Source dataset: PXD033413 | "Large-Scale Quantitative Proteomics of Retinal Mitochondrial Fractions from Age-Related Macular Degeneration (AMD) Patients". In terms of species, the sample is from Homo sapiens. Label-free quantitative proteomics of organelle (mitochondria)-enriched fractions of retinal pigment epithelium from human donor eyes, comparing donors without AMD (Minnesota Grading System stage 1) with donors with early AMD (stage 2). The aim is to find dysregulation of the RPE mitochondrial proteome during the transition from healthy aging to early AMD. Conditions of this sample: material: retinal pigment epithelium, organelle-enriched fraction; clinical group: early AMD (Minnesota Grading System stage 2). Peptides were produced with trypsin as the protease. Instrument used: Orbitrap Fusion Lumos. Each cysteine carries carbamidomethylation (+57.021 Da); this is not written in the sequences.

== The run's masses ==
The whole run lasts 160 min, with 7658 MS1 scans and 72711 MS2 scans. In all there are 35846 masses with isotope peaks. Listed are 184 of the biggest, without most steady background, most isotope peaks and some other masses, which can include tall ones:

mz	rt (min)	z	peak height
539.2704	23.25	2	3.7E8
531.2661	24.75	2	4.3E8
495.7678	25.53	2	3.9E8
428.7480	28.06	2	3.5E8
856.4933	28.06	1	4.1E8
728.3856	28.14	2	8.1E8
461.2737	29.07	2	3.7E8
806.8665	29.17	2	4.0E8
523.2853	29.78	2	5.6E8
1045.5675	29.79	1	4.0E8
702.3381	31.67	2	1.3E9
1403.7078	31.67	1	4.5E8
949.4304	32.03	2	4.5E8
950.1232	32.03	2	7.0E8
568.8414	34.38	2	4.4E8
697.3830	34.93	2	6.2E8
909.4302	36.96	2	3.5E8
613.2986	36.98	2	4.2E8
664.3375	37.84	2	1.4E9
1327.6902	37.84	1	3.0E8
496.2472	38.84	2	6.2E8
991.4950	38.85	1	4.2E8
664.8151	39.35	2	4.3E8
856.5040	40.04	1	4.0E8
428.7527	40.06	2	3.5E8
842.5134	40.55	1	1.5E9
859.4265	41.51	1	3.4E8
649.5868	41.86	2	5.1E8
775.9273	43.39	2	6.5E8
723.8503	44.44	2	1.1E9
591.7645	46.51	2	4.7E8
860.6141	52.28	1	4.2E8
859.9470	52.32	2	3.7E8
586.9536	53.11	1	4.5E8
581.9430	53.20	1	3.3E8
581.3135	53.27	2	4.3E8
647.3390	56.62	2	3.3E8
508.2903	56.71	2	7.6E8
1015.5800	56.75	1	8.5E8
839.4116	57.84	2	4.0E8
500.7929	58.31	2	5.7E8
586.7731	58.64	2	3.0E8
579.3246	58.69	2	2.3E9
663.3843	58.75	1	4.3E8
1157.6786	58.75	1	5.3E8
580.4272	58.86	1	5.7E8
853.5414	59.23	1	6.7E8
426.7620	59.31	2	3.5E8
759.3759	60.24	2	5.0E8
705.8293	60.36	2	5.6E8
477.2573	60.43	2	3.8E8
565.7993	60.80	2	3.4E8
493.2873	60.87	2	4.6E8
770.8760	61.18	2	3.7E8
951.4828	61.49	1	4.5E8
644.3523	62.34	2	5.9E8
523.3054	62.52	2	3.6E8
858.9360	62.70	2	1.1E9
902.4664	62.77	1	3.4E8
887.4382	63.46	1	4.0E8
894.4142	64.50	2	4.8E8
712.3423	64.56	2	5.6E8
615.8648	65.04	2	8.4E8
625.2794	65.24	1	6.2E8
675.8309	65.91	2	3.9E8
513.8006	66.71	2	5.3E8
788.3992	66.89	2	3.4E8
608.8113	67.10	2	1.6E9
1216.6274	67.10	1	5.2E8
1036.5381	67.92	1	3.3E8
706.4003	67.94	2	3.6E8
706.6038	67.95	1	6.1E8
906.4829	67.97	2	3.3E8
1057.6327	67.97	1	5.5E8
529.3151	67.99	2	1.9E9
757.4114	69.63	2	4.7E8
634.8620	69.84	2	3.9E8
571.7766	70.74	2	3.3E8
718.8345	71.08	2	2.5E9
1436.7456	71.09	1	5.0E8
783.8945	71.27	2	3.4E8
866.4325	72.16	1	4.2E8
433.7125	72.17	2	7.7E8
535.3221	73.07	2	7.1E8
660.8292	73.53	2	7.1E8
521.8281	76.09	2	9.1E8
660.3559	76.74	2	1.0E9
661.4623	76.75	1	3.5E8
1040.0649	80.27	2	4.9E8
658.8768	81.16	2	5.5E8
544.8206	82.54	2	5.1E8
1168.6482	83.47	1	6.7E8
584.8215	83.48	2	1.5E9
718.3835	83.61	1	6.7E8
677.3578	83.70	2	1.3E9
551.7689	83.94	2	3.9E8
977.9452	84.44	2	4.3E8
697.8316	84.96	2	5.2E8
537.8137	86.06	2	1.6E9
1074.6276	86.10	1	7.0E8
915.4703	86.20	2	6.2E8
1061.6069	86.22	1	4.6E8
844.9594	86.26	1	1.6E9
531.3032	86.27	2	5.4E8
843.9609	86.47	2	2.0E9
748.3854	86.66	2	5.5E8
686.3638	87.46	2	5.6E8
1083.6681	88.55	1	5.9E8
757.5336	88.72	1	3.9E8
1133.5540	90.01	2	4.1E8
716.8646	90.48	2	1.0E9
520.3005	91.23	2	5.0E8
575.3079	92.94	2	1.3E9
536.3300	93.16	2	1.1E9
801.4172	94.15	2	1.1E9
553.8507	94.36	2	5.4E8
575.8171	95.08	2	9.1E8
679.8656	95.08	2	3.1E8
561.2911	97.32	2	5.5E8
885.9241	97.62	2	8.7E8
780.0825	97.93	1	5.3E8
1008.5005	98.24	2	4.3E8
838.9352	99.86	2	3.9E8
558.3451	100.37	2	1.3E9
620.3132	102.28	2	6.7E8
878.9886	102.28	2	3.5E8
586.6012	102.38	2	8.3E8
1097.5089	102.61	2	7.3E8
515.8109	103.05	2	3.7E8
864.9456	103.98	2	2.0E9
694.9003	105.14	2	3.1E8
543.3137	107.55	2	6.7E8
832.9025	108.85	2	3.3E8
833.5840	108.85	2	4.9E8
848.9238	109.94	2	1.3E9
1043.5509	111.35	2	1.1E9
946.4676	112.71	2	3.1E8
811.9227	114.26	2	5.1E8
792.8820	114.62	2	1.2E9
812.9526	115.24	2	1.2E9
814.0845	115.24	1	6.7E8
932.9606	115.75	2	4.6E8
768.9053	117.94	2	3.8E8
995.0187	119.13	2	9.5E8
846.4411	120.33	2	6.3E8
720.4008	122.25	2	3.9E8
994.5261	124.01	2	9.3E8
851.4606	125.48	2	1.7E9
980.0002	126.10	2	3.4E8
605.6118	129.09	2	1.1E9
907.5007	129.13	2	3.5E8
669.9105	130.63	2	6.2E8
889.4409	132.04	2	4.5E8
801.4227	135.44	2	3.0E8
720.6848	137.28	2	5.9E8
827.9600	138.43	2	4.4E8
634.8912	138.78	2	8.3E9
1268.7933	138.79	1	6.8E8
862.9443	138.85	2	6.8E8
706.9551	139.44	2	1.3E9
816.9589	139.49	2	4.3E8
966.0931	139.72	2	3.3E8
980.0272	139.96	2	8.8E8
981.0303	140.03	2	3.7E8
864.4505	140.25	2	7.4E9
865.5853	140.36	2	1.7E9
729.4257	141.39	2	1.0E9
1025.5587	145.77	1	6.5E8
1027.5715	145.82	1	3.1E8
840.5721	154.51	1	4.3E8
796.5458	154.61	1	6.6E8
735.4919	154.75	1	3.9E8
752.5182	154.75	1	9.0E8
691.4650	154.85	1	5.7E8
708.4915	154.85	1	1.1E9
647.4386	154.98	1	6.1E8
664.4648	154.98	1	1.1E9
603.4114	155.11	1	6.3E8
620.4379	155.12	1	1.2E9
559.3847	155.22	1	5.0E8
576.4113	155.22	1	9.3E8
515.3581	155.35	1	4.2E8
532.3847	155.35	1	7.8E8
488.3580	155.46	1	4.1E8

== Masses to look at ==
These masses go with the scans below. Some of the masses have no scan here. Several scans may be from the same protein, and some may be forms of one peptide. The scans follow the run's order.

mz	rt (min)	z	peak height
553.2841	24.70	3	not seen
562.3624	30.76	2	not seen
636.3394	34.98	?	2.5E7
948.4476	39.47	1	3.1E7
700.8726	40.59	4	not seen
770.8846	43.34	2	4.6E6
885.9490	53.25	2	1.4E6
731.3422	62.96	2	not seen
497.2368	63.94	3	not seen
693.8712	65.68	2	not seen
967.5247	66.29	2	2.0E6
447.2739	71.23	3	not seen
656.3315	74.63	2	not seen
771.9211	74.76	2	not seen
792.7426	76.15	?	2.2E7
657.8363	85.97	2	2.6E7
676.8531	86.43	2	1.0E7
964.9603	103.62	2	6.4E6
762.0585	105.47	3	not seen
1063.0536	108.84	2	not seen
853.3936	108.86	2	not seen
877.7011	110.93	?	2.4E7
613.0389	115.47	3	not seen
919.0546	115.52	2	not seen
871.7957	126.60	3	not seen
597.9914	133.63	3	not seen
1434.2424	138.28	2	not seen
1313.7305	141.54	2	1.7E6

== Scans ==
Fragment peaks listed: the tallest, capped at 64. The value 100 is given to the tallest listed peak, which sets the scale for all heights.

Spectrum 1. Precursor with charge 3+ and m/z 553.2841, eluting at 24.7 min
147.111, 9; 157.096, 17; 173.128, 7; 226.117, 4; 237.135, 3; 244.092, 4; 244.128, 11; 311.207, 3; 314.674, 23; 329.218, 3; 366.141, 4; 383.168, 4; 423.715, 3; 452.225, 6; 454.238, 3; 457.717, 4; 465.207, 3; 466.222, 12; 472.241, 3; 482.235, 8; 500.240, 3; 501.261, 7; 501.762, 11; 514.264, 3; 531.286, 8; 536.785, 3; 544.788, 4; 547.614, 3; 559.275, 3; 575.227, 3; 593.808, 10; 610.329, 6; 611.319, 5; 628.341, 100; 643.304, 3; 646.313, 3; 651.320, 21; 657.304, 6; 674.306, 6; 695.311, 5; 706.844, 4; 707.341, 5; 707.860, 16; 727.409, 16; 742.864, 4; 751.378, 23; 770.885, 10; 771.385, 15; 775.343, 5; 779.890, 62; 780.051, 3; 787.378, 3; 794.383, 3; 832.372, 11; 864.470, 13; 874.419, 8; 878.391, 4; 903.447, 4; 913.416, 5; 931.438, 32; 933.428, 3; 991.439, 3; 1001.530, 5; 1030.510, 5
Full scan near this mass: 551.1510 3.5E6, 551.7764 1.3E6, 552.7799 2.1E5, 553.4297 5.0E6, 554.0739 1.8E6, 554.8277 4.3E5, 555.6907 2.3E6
Matched peaks:
147.111,y1
157.096,b2
226.117,b3-H2O
237.135,int. HV
244.128,b3
314.674,y7^2+
383.168,int. PGGGN
457.717,b9-NH3^2+
466.222,b9^2+
472.241,b5
482.235,int. PGGGNV
501.261,y10^2+
514.264,y6-NH3
531.286,y6
536.785,y11^2+
547.614,parent-NH3^3+
593.808,y12^2+
611.319,y7-NH3
628.341,y7
651.320,y13^2+
706.844,b15^2+
707.341,b15^2+ isotope
707.860,y14^2+
727.409,y8
742.864,y15-NH3^2+
751.378,y15^2+
770.885,y16-H2O^2+
771.385,y16-NH3^2+
779.890,y16^2+
794.383,b8
864.470,y9
903.447,a9
913.416,b9-H2O
931.438,b9
1001.530,y10
1030.510,b10
Interpretation: VGSLDNAHHVPGGGNVK
Probability: 99%
Protein: Microtubule-associated protein 2 (MAP2, P11137)

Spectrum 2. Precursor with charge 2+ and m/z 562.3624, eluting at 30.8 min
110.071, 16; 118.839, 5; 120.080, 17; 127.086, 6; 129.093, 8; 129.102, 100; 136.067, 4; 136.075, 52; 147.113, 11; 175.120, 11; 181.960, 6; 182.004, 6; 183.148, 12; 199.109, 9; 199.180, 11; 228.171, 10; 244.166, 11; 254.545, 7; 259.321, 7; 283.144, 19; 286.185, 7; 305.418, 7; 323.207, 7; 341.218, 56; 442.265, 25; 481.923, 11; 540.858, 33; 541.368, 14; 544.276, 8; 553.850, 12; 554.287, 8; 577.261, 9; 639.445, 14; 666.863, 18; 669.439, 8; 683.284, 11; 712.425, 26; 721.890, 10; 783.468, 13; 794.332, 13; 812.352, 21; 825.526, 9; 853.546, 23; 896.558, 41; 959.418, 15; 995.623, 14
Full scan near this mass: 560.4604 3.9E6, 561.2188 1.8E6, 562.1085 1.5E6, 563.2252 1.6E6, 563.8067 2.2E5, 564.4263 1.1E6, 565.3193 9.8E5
Matched peaks:
129.102,y1-H2O
147.113,y1
228.171,b2
244.166,y2
323.207,y3-H2O
341.218,y3
442.265,y4
553.850,parent-NH3^2+
825.526,y7
896.558,y8
995.623,y9
Interpretation: KVAIIR(cit)TPPK
Probability: 90%
Protein: Microtubule-associated protein 2 (MAP2, P11137)

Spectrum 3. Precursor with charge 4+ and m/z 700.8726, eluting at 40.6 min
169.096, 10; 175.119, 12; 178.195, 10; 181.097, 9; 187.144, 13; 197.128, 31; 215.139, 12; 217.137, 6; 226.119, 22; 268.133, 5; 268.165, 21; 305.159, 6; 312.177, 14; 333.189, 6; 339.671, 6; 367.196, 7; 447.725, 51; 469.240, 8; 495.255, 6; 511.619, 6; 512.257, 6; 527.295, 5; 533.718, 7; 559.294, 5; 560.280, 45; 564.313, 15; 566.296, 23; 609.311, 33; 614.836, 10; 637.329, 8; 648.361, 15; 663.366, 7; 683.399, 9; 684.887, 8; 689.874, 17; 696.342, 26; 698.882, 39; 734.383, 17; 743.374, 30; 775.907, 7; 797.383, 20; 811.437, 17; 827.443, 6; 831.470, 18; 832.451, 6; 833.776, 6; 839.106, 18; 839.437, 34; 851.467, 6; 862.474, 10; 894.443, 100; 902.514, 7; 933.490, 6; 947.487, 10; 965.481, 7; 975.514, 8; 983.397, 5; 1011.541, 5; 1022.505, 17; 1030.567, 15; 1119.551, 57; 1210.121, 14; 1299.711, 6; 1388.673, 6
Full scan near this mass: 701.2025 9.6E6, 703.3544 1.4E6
Matched peaks:
169.096,int. AP
175.119,y1
187.144,a2
197.128,b2-H2O
215.139,b2
226.119,int. PGA
268.165,b3-H2O
305.159,y5^2+
312.177,y2
339.671,y6-H2O^2+
367.196,int. TAPP
447.725,y8^2+
469.240,int. PGTAAA
495.255,int. PPGTAA
512.257,y4
560.280,y11^2+
609.311,y5
696.342,y6
743.374,y15^2+
797.383,y7
839.106,y27^3+
839.437,y27^3+ isotope
851.467,b10
894.443,y8
965.481,y9
975.514,y20^2+
1022.505,y10
1119.551,y11
Interpretation: ITAPPGTAAAPAKPAPPATPGAPTSPAEHR
Probability: 99%
Protein: Distal membrane-arm assembly complex protein 1 (DMAC1, Q96GE9)

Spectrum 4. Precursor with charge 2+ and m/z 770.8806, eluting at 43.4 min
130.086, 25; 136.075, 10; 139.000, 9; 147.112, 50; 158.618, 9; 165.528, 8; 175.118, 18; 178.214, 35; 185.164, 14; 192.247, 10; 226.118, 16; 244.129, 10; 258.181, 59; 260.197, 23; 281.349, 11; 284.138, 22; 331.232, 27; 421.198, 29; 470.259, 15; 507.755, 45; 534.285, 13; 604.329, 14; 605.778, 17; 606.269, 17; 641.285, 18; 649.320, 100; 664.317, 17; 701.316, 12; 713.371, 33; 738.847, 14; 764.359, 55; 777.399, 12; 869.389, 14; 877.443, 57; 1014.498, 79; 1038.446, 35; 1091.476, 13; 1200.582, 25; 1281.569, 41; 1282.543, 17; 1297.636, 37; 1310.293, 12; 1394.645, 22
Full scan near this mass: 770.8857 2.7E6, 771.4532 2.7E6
Matched peaks:
130.086,y1-NH3
147.112,y1
226.118,b2-H2O
244.129,b2
260.197,y2
284.138,int. PW
331.232,y3
421.198,int. PWH
507.755,y9^2+
534.285,int. PWHI
604.329,y6
641.285,b11^2+
649.320,y11^2+
664.317,b5
713.371,y12^2+
764.359,y7
777.399,b6
877.443,y8
1014.498,y9
1200.582,y10
1281.569,b11
1297.636,y11
1394.645,b12
Interpretation: DKPWHICASDAIK
Probability: 99%
Protein: ADP-ribosylation factor-like protein 6 (ARL6, Q9H0F7)

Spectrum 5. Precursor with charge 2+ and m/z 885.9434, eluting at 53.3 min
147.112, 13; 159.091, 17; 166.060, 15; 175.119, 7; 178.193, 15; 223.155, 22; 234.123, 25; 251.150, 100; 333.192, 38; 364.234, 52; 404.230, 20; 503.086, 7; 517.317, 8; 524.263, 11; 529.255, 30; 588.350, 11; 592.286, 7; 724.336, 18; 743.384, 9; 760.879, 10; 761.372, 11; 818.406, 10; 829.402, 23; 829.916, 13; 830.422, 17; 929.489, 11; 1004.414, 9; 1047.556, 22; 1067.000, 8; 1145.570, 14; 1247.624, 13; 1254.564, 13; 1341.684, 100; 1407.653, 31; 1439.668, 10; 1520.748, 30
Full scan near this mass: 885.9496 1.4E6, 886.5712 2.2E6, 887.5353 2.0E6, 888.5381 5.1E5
Matched peaks:
147.112,y1
159.091,imm W
223.155,a2
251.150,b2
333.192,y2
364.234,b3
404.230,y3
517.317,y4
524.263,b4
588.350,y5
592.286,b10^2+
724.336,b6
760.879,y13^2+
818.406,y7
829.402,y14^2+
929.489,y8-NH3
1047.556,y9
1247.624,y11
1254.564,b11
1407.653,y12
1520.748,y13
Interpretation: LHLCAETKDDALAWK
Probability: 99%
Protein: Pleckstrin homology domain-containing family B member 1 (PLEKHB1, Q9UF11)

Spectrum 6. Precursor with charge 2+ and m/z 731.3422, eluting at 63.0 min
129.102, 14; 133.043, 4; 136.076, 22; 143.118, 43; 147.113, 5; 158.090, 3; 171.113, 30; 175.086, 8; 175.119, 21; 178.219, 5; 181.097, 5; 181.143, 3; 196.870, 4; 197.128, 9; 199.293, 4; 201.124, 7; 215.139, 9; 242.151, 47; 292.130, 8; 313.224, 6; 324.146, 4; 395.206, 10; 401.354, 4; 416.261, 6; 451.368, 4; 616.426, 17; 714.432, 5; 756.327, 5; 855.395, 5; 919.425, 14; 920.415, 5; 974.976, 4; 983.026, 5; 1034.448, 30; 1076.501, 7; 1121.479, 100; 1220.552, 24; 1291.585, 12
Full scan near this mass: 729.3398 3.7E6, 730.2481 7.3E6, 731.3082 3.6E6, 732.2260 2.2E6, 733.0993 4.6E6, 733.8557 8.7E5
Matched peaks:
133.043,imm C(cam)
136.076,imm Y
143.118,a2
158.090,y1-NH3
171.113,b2
175.119,y1
242.151,b3
395.206,y3
919.425,y8
1034.448,y9
1121.479,y10
1220.552,y11
1291.585,y12
Interpretation: GLAVSDN(-nh3)GPCLGYR
Probability: 70%
Competing matches: other - 30%
Protein: Long-chain-fatty-acid--CoA ligase 5 (ACSL5, Q9ULC5), if the peptide is right

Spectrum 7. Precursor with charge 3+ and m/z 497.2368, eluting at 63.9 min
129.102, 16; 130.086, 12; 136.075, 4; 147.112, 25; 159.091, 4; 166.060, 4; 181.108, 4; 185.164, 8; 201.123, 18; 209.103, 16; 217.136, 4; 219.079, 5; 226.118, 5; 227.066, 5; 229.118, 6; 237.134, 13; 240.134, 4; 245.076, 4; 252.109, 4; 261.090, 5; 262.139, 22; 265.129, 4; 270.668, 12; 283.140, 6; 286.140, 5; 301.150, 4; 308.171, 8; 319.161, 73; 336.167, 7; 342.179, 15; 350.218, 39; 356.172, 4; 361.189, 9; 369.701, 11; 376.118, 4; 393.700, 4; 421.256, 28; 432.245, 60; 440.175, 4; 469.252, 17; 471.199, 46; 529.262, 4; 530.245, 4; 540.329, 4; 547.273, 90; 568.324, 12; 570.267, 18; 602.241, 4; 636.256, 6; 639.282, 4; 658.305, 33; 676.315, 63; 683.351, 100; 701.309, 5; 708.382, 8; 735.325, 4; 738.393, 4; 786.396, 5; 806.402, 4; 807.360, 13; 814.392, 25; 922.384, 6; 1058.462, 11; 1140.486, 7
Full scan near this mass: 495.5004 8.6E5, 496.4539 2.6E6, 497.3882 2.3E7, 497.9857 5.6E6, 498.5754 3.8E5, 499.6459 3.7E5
Matched peaks:
129.102,y1-H2O
130.086,y1-NH3
147.112,y1
181.108,int. HA-CO
185.164,a2
201.123,int. DL-CO
209.103,int. HA
227.066,int. ED-H2O
229.118,int. DL
237.134,int. VH
245.076,int. ED
261.090,int. ME
262.139,y2
286.140,int. DLG
301.150,y3-H2O
308.171,int. VHA
319.161,y3
342.179,b6^2+
350.218,b3
356.172,int. HAF
376.118,int. DME
421.256,b4
432.245,y4
471.199,int. HAFD
529.262,y5-H2O
530.245,y5-NH3
540.329,a5
547.273,y5
568.324,b5
639.282,y11^2+
658.305,y6-H2O
676.315,y6
683.351,b6
786.396,a7
807.360,y7
814.392,b7
922.384,y8
1058.462,b9
1140.486,y10
Interpretation: IVHAFDMEDLGDK
Probability: 99%
Protein: CDGSH iron-sulfur domain-containing protein 1 (CISD1, Q9NZ45)

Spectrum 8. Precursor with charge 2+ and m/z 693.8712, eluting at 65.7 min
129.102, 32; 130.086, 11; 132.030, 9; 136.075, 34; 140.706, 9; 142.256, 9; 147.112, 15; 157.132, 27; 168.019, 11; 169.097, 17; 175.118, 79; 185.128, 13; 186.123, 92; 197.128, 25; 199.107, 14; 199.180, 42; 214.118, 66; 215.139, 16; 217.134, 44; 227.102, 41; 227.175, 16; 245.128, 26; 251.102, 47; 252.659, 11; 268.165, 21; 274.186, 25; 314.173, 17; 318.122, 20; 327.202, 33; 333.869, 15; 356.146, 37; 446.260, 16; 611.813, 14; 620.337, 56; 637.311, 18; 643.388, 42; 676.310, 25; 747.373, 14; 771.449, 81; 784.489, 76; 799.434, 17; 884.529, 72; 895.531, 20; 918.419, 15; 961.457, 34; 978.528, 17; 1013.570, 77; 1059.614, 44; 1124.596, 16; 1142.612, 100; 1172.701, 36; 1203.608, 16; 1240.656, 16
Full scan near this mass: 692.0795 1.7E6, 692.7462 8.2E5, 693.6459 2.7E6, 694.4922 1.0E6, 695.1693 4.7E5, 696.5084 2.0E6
Matched peaks:
175.118,y1
217.134,a2
245.128,b2
274.186,y2
356.146,int. PEE
620.337,y10^2+
643.388,y5
771.449,y6
884.529,y7
1013.570,y8
1124.596,y9-H2O
1142.612,y9
Interpretation: FPEEIQQQIVR
Probability: 99%
Protein: AP-3 complex subunit sigma-2 (AP3S2, P59780)
Probable co-eluting peptide: NVIFQPVAELKK, 2+, precursor 693.41. Ions: y1 147.112, b2 214.118, b3 327.202, y7 784.489, y9 1059.614, y10 1172.701

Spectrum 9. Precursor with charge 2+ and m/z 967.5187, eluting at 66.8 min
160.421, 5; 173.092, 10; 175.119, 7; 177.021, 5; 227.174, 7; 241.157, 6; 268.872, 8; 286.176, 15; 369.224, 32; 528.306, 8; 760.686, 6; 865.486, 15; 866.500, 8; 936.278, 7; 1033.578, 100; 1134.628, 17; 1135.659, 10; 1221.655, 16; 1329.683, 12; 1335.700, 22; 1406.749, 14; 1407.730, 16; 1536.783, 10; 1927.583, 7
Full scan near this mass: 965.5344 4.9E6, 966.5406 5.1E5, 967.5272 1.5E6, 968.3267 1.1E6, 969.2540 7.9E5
Matched peaks:
173.092,b2
175.119,y1
227.174,int. LL
286.176,b3
369.224,y3
528.306,b5
865.486,y9
1033.578,y11
1134.628,y12
1221.655,y13
1335.700,y14
1406.749,y15
Interpretation: TALLEANSTPAPAGATVPPR
Probability: 99%
Protein: Pleckstrin homology domain-containing family B member 1 (PLEKHB1, Q9UF11)

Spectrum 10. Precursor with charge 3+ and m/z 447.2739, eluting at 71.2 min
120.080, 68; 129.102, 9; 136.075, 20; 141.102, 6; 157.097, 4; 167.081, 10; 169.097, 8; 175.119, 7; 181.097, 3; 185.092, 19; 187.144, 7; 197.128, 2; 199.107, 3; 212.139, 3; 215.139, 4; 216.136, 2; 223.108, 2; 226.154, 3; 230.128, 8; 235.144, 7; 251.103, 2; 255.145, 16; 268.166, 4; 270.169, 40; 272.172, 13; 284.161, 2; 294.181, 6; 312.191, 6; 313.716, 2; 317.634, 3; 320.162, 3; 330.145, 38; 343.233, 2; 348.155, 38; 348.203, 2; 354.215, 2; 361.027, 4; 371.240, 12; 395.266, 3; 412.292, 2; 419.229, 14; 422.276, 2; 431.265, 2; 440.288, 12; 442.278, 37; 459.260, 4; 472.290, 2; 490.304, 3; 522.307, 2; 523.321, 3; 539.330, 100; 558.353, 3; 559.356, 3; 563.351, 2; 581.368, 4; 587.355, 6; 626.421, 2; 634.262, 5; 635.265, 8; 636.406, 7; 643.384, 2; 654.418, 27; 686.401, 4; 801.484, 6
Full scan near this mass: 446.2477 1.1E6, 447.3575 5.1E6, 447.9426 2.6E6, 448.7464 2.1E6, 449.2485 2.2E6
Matched peaks:
120.080,imm F
141.102,int. PA-CO
169.097,int. PA
175.119,y1
181.097,int. PT-H2O
187.144,a2
197.128,b2-H2O
199.107,int. PT
215.139,b2
226.154,int. KP
255.145,y2-NH3
268.166,int. PAV
270.169,y5^2+
272.172,y2
294.181,int. PTL-H2O
312.191,int. PTL
343.233,b3
354.215,y3-NH3
371.240,y3
412.292,a4
422.276,b4-H2O
440.288,b4
442.278,y4
459.260,int. PTLF
522.307,y5-NH3
523.321,b5-H2O
539.330,y5
626.421,a6
636.406,b6-H2O
654.418,b6
686.401,y6
801.484,b7
Interpretation: TLKPTLFPAVPR
Probability: 99%
Protein: Long-chain-fatty-acid--CoA ligase 5 (ACSL5, Q9ULC5)

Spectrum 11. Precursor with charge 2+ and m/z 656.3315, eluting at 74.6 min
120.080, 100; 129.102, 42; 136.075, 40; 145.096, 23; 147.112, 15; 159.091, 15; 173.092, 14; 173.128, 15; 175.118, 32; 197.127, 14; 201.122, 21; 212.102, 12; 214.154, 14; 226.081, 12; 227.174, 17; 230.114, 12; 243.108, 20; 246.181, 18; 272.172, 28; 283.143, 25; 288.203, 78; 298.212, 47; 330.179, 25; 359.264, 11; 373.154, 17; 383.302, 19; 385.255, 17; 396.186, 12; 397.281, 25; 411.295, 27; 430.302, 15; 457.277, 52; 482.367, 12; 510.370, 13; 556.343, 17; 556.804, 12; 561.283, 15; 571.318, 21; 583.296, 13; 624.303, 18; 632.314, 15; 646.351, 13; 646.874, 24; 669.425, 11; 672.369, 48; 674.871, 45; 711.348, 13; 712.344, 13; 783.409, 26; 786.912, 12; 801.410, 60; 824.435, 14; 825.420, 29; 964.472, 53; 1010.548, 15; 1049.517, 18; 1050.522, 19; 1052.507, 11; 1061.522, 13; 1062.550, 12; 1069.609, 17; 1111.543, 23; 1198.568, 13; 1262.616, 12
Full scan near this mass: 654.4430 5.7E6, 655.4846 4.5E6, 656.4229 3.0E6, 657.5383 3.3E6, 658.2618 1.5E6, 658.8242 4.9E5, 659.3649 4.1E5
Matched peaks:
120.080,imm F
136.075,imm Y
173.128,a2
175.118,y1
201.122,b2
272.172,y2
330.179,b3-H2O
385.255,y3
571.318,y5
672.369,y6
801.410,y7
964.472,y8
1111.543,y9
1198.568,y10
Interpretation: LSFYETGEIPR
Probability: 99%
Protein: Nucleolar protein 56 (NOP56, O00567)

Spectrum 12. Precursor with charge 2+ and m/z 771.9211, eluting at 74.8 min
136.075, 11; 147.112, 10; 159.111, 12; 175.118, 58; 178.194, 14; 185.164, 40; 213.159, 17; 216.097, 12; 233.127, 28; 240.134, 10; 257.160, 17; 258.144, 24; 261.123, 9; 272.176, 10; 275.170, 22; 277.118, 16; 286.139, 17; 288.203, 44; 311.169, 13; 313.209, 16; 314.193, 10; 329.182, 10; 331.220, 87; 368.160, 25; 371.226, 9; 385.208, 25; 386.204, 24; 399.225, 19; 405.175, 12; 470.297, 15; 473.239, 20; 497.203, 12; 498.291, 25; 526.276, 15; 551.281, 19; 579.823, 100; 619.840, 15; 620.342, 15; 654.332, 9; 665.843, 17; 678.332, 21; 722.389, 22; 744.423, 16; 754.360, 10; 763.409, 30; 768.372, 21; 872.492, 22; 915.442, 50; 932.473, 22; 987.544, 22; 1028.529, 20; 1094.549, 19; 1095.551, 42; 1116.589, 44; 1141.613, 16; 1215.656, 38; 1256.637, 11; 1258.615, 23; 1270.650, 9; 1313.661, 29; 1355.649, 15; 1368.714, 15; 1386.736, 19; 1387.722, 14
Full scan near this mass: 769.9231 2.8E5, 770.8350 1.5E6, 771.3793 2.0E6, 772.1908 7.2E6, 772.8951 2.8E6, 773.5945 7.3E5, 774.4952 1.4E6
Matched peaks:
175.118,y1
185.164,a2
213.159,b2
286.139,int. LGD
313.209,y2-H2O
314.193,y2-NH3
331.220,y2
385.208,b4
399.225,int. LGDL
470.297,a5
498.291,b5
526.276,y4-NH3
579.823,y9^2+
654.332,y5-NH3
665.843,y11^2+
722.389,y12^2+
763.409,parent-NH3^2+
768.372,y6-NH3
872.492,b8
915.442,y7-NH3
932.473,y7
1028.529,y8-NH3
1141.613,y9-NH3
1256.637,y10-NH3
1313.661,y11-NH3
1368.714,b12
Interpretation: VLGDLIFNQPDRR
Probability: 99%
Protein: Dephospho-CoA kinase domain-containing protein (DCAKD, Q8WVC6)

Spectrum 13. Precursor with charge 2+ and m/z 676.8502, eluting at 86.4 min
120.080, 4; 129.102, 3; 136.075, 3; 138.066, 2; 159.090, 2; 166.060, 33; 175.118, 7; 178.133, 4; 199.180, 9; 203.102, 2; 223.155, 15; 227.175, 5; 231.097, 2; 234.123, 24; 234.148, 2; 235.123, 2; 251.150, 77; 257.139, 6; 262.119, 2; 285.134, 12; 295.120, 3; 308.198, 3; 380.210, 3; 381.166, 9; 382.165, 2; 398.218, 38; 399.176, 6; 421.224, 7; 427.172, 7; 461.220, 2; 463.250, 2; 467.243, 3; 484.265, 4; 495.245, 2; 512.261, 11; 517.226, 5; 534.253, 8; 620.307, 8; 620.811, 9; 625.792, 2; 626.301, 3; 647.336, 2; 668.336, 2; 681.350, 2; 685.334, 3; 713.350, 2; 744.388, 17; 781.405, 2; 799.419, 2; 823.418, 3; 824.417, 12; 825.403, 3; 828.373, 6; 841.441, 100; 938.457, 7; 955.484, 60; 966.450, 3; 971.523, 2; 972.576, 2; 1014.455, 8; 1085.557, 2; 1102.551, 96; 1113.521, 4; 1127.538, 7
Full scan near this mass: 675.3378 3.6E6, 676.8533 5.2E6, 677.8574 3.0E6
Matched peaks:
120.080,imm F
175.118,y1
223.155,a2
234.123,int. FN-CO
251.150,b2
257.139,int. HF-CO
262.119,int. FN
285.134,int. HF
308.198,int. PPL
380.210,b3-H2O
398.218,b3
399.176,int. HFN
421.224,y7^2+
484.265,a4
512.261,b4
517.226,y4-NH3
534.253,y4
620.307,y10^2+
620.811,y10^2+ isotope
647.336,y5
668.336,parent-NH3^2+
744.388,y6
824.417,y7-NH3
841.441,y7
938.457,y8-NH3
955.484,y8
1102.551,y9
Interpretation: IHFNPPLPMMR
Probability: 99%
Protein: Amine oxidase [flavin-containing] B (MAOB, P27338)

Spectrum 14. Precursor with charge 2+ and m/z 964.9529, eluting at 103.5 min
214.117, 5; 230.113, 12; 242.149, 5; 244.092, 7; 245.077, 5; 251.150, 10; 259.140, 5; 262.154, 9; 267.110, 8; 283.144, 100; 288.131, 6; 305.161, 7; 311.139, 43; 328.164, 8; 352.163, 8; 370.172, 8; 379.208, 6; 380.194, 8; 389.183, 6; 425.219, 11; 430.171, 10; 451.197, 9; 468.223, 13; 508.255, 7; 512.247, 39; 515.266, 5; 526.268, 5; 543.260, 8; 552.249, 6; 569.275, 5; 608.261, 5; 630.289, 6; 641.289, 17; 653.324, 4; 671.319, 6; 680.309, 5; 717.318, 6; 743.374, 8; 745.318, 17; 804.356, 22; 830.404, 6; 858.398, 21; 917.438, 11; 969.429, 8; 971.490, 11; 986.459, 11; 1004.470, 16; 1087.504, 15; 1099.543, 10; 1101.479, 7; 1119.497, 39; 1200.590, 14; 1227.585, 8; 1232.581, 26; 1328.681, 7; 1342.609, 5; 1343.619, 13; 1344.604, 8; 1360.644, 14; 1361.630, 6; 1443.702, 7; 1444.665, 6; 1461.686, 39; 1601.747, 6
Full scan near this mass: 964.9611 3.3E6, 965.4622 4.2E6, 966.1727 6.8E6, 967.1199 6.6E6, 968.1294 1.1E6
Matched peaks:
242.149,int. IQ
244.092,y2-H2O
245.077,y2-NH3
251.150,int. HI
267.110,int. EH
283.144,a2
311.139,b2
379.208,int. HIQ
380.194,int. EHI
430.171,int. YEH
508.255,int. EHIQ
512.247,y4
543.260,int. LYEH
641.289,y5
680.309,b5-NH3
804.356,y6
917.438,y7
986.459,y8-H2O
1004.470,y8
1101.479,y9-H2O
1119.497,y9
1232.581,y10
1343.619,y11-H2O
1344.604,y11-NH3
1361.630,y11
1444.665,y12-H2O
1601.747,y13-NH3
Interpretation: YFRTQ(deam)IDSLYEHIQD
Probability: 90%
Protein: Long-chain-fatty-acid--CoA ligase 5 (ACSL5, Q9ULC5)

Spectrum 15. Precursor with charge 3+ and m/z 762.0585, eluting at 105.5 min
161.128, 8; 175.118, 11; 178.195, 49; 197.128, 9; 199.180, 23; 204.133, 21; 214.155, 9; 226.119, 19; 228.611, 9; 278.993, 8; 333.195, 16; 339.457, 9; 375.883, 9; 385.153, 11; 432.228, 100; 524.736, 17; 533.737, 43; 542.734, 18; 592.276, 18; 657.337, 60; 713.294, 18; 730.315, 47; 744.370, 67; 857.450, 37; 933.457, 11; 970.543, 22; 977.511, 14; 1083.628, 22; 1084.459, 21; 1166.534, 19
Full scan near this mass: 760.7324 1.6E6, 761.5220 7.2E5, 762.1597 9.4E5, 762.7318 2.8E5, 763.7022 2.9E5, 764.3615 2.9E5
Matched peaks:
204.133,y2
214.155,a2
226.119,int. PQ
385.153,b3-NH3
432.228,y4
657.337,y6
713.294,b6-NH3
730.315,b6
744.370,y7
857.450,y8
970.543,y9
1083.628,y10
1084.459,b10-H2O
Interpretation: QLCEQAPSTSVLLLSPQPMGK
Probability: 90%
Protein: Alanine--tRNA ligase, mitochondrial (AARS2, Q5JTZ9)

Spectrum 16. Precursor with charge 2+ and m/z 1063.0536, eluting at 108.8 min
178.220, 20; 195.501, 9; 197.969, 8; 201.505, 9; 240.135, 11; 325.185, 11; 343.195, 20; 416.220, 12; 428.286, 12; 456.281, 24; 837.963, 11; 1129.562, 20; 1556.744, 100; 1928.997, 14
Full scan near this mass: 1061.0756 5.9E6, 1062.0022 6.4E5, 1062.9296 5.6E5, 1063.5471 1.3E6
Matched peaks:
325.185,b4-H2O
343.195,b4
416.220,y4
428.286,a5
456.281,b5
1129.562,y11
1556.744,y15
Interpretation: ALSALLPCAVSGNEVNISPGR
Probability: 90%
Protein: E3 ubiquitin-protein ligase HERC2 (HERC2, O95714)

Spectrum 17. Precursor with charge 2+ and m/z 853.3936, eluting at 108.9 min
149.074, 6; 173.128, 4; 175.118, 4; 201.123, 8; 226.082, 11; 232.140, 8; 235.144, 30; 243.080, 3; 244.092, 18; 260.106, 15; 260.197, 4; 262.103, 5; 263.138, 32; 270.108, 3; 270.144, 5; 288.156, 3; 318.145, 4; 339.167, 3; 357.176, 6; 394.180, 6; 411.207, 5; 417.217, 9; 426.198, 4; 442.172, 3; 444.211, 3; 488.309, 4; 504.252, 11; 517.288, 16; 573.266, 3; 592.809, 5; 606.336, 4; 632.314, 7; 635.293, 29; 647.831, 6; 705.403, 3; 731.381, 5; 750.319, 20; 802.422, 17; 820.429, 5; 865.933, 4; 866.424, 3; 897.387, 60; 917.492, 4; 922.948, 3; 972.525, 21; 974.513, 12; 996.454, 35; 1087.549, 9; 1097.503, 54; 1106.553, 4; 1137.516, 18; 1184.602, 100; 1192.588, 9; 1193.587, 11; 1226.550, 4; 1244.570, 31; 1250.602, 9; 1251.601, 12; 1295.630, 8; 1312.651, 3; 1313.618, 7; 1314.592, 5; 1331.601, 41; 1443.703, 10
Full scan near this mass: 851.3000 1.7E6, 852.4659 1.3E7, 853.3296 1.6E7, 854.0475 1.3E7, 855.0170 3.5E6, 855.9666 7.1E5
Matched peaks:
173.128,int. SL-CO
175.118,y1
201.123,int. SL
232.140,y2
244.092,b3-H2O
262.103,b3
270.144,int. SSL-H2O
288.156,int. SSL
357.176,b4-H2O
417.217,y4
444.211,b5-H2O
504.252,y5
635.293,y6
750.319,y7
897.387,y8
996.454,y9
1097.503,y10
1226.550,y11-H2O
1244.570,y11
1331.601,y12
Interpretation: SSSLSFTVFDMSGQGR
Probability: 99%
Protein: ADP-ribosylation factor-like protein 6 (ARL6, Q9H0F7)
Probable co-eluting peptide: AAIVHNVDSDDLISMGSNDIEVLK, 3+, precursor 852.42. Ions: y2 260.197, y4 488.309, b6 606.336, b7 705.403, b8 820.429, y8 917.492, y9 974.513, b11 1137.516, y11 1192.588, b12 1250.602

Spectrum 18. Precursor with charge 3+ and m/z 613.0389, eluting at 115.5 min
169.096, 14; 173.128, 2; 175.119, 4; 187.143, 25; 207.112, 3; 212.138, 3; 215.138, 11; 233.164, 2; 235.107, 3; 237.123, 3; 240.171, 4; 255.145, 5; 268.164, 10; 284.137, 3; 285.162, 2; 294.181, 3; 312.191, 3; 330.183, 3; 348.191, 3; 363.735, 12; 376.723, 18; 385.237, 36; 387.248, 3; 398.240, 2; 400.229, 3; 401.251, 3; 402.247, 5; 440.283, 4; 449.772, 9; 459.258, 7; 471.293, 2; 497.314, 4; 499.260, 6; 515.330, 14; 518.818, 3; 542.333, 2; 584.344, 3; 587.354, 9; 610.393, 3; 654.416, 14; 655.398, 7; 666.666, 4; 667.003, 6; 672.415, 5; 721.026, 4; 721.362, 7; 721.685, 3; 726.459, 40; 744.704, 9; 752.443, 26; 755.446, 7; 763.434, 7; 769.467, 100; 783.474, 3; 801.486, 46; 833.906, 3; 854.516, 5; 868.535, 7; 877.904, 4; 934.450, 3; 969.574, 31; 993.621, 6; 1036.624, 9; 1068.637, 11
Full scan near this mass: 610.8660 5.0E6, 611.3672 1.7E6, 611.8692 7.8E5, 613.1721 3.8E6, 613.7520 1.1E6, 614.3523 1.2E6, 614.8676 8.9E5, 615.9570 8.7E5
Compared with scan 10, the neutral mass is about 497.29 Da heavier. The peaks in common include scan 10's b2, b4, b6, b7 and y1. Shifted by that mass, divided by the ion's charge: scan 10's y2 to 769.467 (y6 here), y3 to 868.535 (y7 here), y5 to 1036.624 (y9 here), y5^2+ to 518.818 (y9^2+ here).
Matched peaks:
169.096,int. PA
175.119,y1
187.143,a2
215.138,b2
255.145,int. PR(cit)
268.164,int. PAV
294.181,int. PTL-H2O
312.191,int. PTL
376.723,y6-NH3^2+
385.237,y6^2+
401.251,b7^2+
402.247,y3
440.283,b4
449.772,b8^2+
459.258,int. PTLF
515.330,y4
518.818,y9^2+
654.416,b6
672.415,y5
752.443,y6-NH3
769.467,y6
783.474,b7-H2O
801.486,b7
868.535,y7
969.574,b9
1036.624,y9
1068.637,b10
Interpretation: TLKPTLFPAVPR(cit)LLNR
Probability: 90%
Protein: Long-chain-fatty-acid--CoA ligase 5 (ACSL5, Q9ULC5)

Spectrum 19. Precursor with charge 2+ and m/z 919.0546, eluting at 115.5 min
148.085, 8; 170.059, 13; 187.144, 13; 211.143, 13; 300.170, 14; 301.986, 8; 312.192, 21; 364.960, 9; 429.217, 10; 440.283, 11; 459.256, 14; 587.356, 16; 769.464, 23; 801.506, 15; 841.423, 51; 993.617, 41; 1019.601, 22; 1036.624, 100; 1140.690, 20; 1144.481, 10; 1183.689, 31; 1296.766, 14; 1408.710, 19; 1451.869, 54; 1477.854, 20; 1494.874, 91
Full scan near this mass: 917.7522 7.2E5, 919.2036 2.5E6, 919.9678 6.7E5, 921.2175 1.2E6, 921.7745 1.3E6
Same neutral mass as scan 18, in a different charge state and at about the same time. Recurring here: that scan's b4, y6 and y9.
Matched peaks:
187.144,a2
312.192,int. PTL
440.283,b4
459.256,int. PTLF
769.464,y6
1019.601,y9-NH3
1036.624,y9
1183.689,y10
1296.766,y11
1477.854,y13-NH3
1494.874,y13
Interpretation: TLKPTLFPAVPR(cit)LLNR
Probability: 75%
Competing matches: TLKPTLFPAVPRLLNR(cit) - 5%; other - 20%
Protein: Long-chain-fatty-acid--CoA ligase 5 (ACSL5, Q9ULC5), if the peptide is right

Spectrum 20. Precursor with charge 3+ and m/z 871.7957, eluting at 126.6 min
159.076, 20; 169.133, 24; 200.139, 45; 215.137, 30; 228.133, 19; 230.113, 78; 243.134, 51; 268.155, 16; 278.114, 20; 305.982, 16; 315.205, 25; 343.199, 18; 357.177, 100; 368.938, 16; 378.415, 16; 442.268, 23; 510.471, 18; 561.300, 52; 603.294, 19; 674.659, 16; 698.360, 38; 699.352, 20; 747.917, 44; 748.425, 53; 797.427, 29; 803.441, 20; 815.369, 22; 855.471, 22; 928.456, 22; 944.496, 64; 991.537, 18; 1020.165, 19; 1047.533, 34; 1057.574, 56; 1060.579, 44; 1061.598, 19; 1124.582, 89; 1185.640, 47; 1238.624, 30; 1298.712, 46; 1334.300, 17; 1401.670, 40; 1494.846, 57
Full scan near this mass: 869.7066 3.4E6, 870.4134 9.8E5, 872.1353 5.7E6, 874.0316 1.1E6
Matched peaks:
200.139,int. NI-CO
215.137,a2
228.133,int. NI
243.134,b2
357.177,b3
561.300,y5
698.360,y6
797.427,y7
803.441,y14-NH3^2+
855.471,y15^2+
944.496,y8
1057.574,y9
1185.640,y10
1298.712,y11
1494.846,y13
Interpretation: IENIYN(deam)RSQPVLQIFVHGESLR
Probability: 80%
Competing matches: IENIYNRSQ(deam)PVLQIFVHGESLR - 5%; other - 15%
Protein: Long-chain-fatty-acid--CoA ligase 5 (ACSL5, Q9ULC5)

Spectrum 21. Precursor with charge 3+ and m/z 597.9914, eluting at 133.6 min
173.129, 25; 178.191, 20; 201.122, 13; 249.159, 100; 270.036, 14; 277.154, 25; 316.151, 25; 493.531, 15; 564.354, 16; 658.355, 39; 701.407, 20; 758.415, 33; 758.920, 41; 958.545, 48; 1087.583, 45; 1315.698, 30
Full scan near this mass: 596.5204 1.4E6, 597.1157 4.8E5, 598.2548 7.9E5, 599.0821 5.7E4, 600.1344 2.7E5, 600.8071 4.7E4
Matched peaks:
173.129,int. TV-CO
201.122,int. TV
249.159,a2
277.154,b2
316.151,int. TVD
564.354,y4
658.355,y11^2+
701.407,y5
758.415,y13^2+
758.920,y13^2+ isotope
958.545,y8
1087.583,y9
1315.698,y11
Interpretation: LYTVDLESGLHYLLR
Probability: 90%
Protein: Sulfhydryl oxidase 2 (QSOX2, Q6ZRP7)

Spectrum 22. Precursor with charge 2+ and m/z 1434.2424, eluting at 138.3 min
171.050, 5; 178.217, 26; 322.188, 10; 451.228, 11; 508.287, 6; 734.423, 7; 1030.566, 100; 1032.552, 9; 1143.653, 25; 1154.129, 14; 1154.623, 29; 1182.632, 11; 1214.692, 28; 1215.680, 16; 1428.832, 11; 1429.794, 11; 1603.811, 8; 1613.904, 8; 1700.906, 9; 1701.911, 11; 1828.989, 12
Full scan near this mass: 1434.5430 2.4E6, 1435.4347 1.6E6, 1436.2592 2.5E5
Matched peaks:
322.188,y2
451.228,y3
734.423,y6
1030.566,y9
1143.653,y10
1154.129,y23^2+
1154.623,y23^2+ isotope
1182.632,y24^2+
1214.692,y11
1428.832,y13
1613.904,y15
1700.906,y16
1701.911,y16 isotope
1828.989,y17
Interpretation: GGGGFGAGPGPGGLQSGQTIALPAQGLIEFR
Probability: 90%
Protein: Transcriptional regulator protein Pur-beta (PURB, Q96QR8)

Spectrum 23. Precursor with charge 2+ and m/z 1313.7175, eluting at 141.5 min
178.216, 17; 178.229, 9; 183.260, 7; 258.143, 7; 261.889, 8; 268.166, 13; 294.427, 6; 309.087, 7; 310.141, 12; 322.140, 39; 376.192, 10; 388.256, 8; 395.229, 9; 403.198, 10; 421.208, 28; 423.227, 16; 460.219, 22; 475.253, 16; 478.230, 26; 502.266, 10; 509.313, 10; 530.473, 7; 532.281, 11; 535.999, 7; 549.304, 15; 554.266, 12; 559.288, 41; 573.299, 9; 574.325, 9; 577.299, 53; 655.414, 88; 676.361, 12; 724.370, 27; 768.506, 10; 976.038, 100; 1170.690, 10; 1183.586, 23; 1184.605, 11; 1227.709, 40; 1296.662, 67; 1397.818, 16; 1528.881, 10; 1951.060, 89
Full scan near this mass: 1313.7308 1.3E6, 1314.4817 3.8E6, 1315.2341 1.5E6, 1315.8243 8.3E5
Matched peaks:
258.143,y2-NH3
268.166,int. IGP
310.141,int. PPD
322.140,b3
388.256,y3
403.198,b4-H2O
421.208,b4
423.227,int. PPDI
502.266,b5-H2O
549.304,a6
554.266,int. PPDIM
559.288,b6-H2O
577.299,b6
655.414,y6
676.361,b7
976.038,y19^2+
1170.690,y11
1227.709,y12
1397.818,y14
1951.060,y19
Interpretation: SYAVVGVPPDIMGIGPAYAIPVALQK
Probability: 85%
Competing matches: other - 15%
Protein: 3-ketoacyl-CoA thiolase, peroxisomal (ACAA1, P09110)

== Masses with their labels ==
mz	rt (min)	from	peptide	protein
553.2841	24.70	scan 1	VGSLDNAHHVPGGGNVK	MAP2
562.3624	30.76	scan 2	KVAIIR(cit)TPPK	MAP2
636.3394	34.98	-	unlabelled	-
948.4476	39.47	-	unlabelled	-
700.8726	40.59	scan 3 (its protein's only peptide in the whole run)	ITAPPGTAAAPAKPAPPATPGAPTSPAEHR	DMAC1 (rests on one peptide)
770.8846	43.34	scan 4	DKPWHICASDAIK	ARL6
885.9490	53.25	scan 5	LHLCAETKDDALAWK	PLEKHB1
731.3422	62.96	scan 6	GLAVSDN(-nh3)GPCLGYR (uncertain)	ACSL5, if the peptide is right
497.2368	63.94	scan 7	IVHAFDMEDLGDK	CISD1
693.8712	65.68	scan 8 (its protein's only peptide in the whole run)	FPEEIQQQIVR	AP3S2 (rests on one peptide)
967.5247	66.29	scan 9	TALLEANSTPAPAGATVPPR	PLEKHB1
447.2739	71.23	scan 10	TLKPTLFPAVPR	ACSL5
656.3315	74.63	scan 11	LSFYETGEIPR	NOP56
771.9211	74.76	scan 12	VLGDLIFNQPDRR	DCAKD
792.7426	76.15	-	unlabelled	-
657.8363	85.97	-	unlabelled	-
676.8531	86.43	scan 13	IHFNPPLPMMR	MAOB
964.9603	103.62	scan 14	YFRTQ(deam)IDSLYEHIQD	ACSL5
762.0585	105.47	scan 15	QLCEQAPSTSVLLLSPQPMGK	AARS2
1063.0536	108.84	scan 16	ALSALLPCAVSGNEVNISPGR	HERC2
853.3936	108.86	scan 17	SSSLSFTVFDMSGQGR	ARL6
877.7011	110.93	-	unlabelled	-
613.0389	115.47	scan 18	TLKPTLFPAVPR(cit)LLNR	ACSL5
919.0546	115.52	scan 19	TLKPTLFPAVPR(cit)LLNR (uncertain)	ACSL5, if the peptide is right
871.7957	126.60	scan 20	IENIYN(deam)RSQPVLQIFVHGESLR (uncertain)	ACSL5
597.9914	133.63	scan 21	LYTVDLESGLHYLLR	QSOX2
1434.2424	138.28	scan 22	GGGGFGAGPGPGGLQSGQTIALPAQGLIEFR	PURB
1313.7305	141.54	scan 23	SYAVVGVPPDIMGIGPAYAIPVALQK	ACAA1

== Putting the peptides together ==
- Scans 1 and 2: 2 peptides of Microtubule-associated protein 2 (MAP2, P11137). These scans cover residues 1643-1652 and 1740-1756 of its 1827 residues.
- Scans 4 and 17: 2 peptides of ADP-ribosylation factor-like protein 6 (ARL6, Q9H0F7). These scans cover residues 60-75 and 154-166 of its 186 residues.
- Scans 5 and 9: 2 peptides of Pleckstrin homology domain-containing family B member 1 (PLEKHB1, Q9UF11). These scans cover residues 106-140 of its 243 residues.
- Scans 10, 14, 18 and 20: 4 peptides of Long-chain-fatty-acid--CoA ligase 5 (ACSL5, Q9ULC5). These scans cover residues 342-357, 558-579 and 669-683 of its 683 residues. Scans 6 and 19 may belong here too.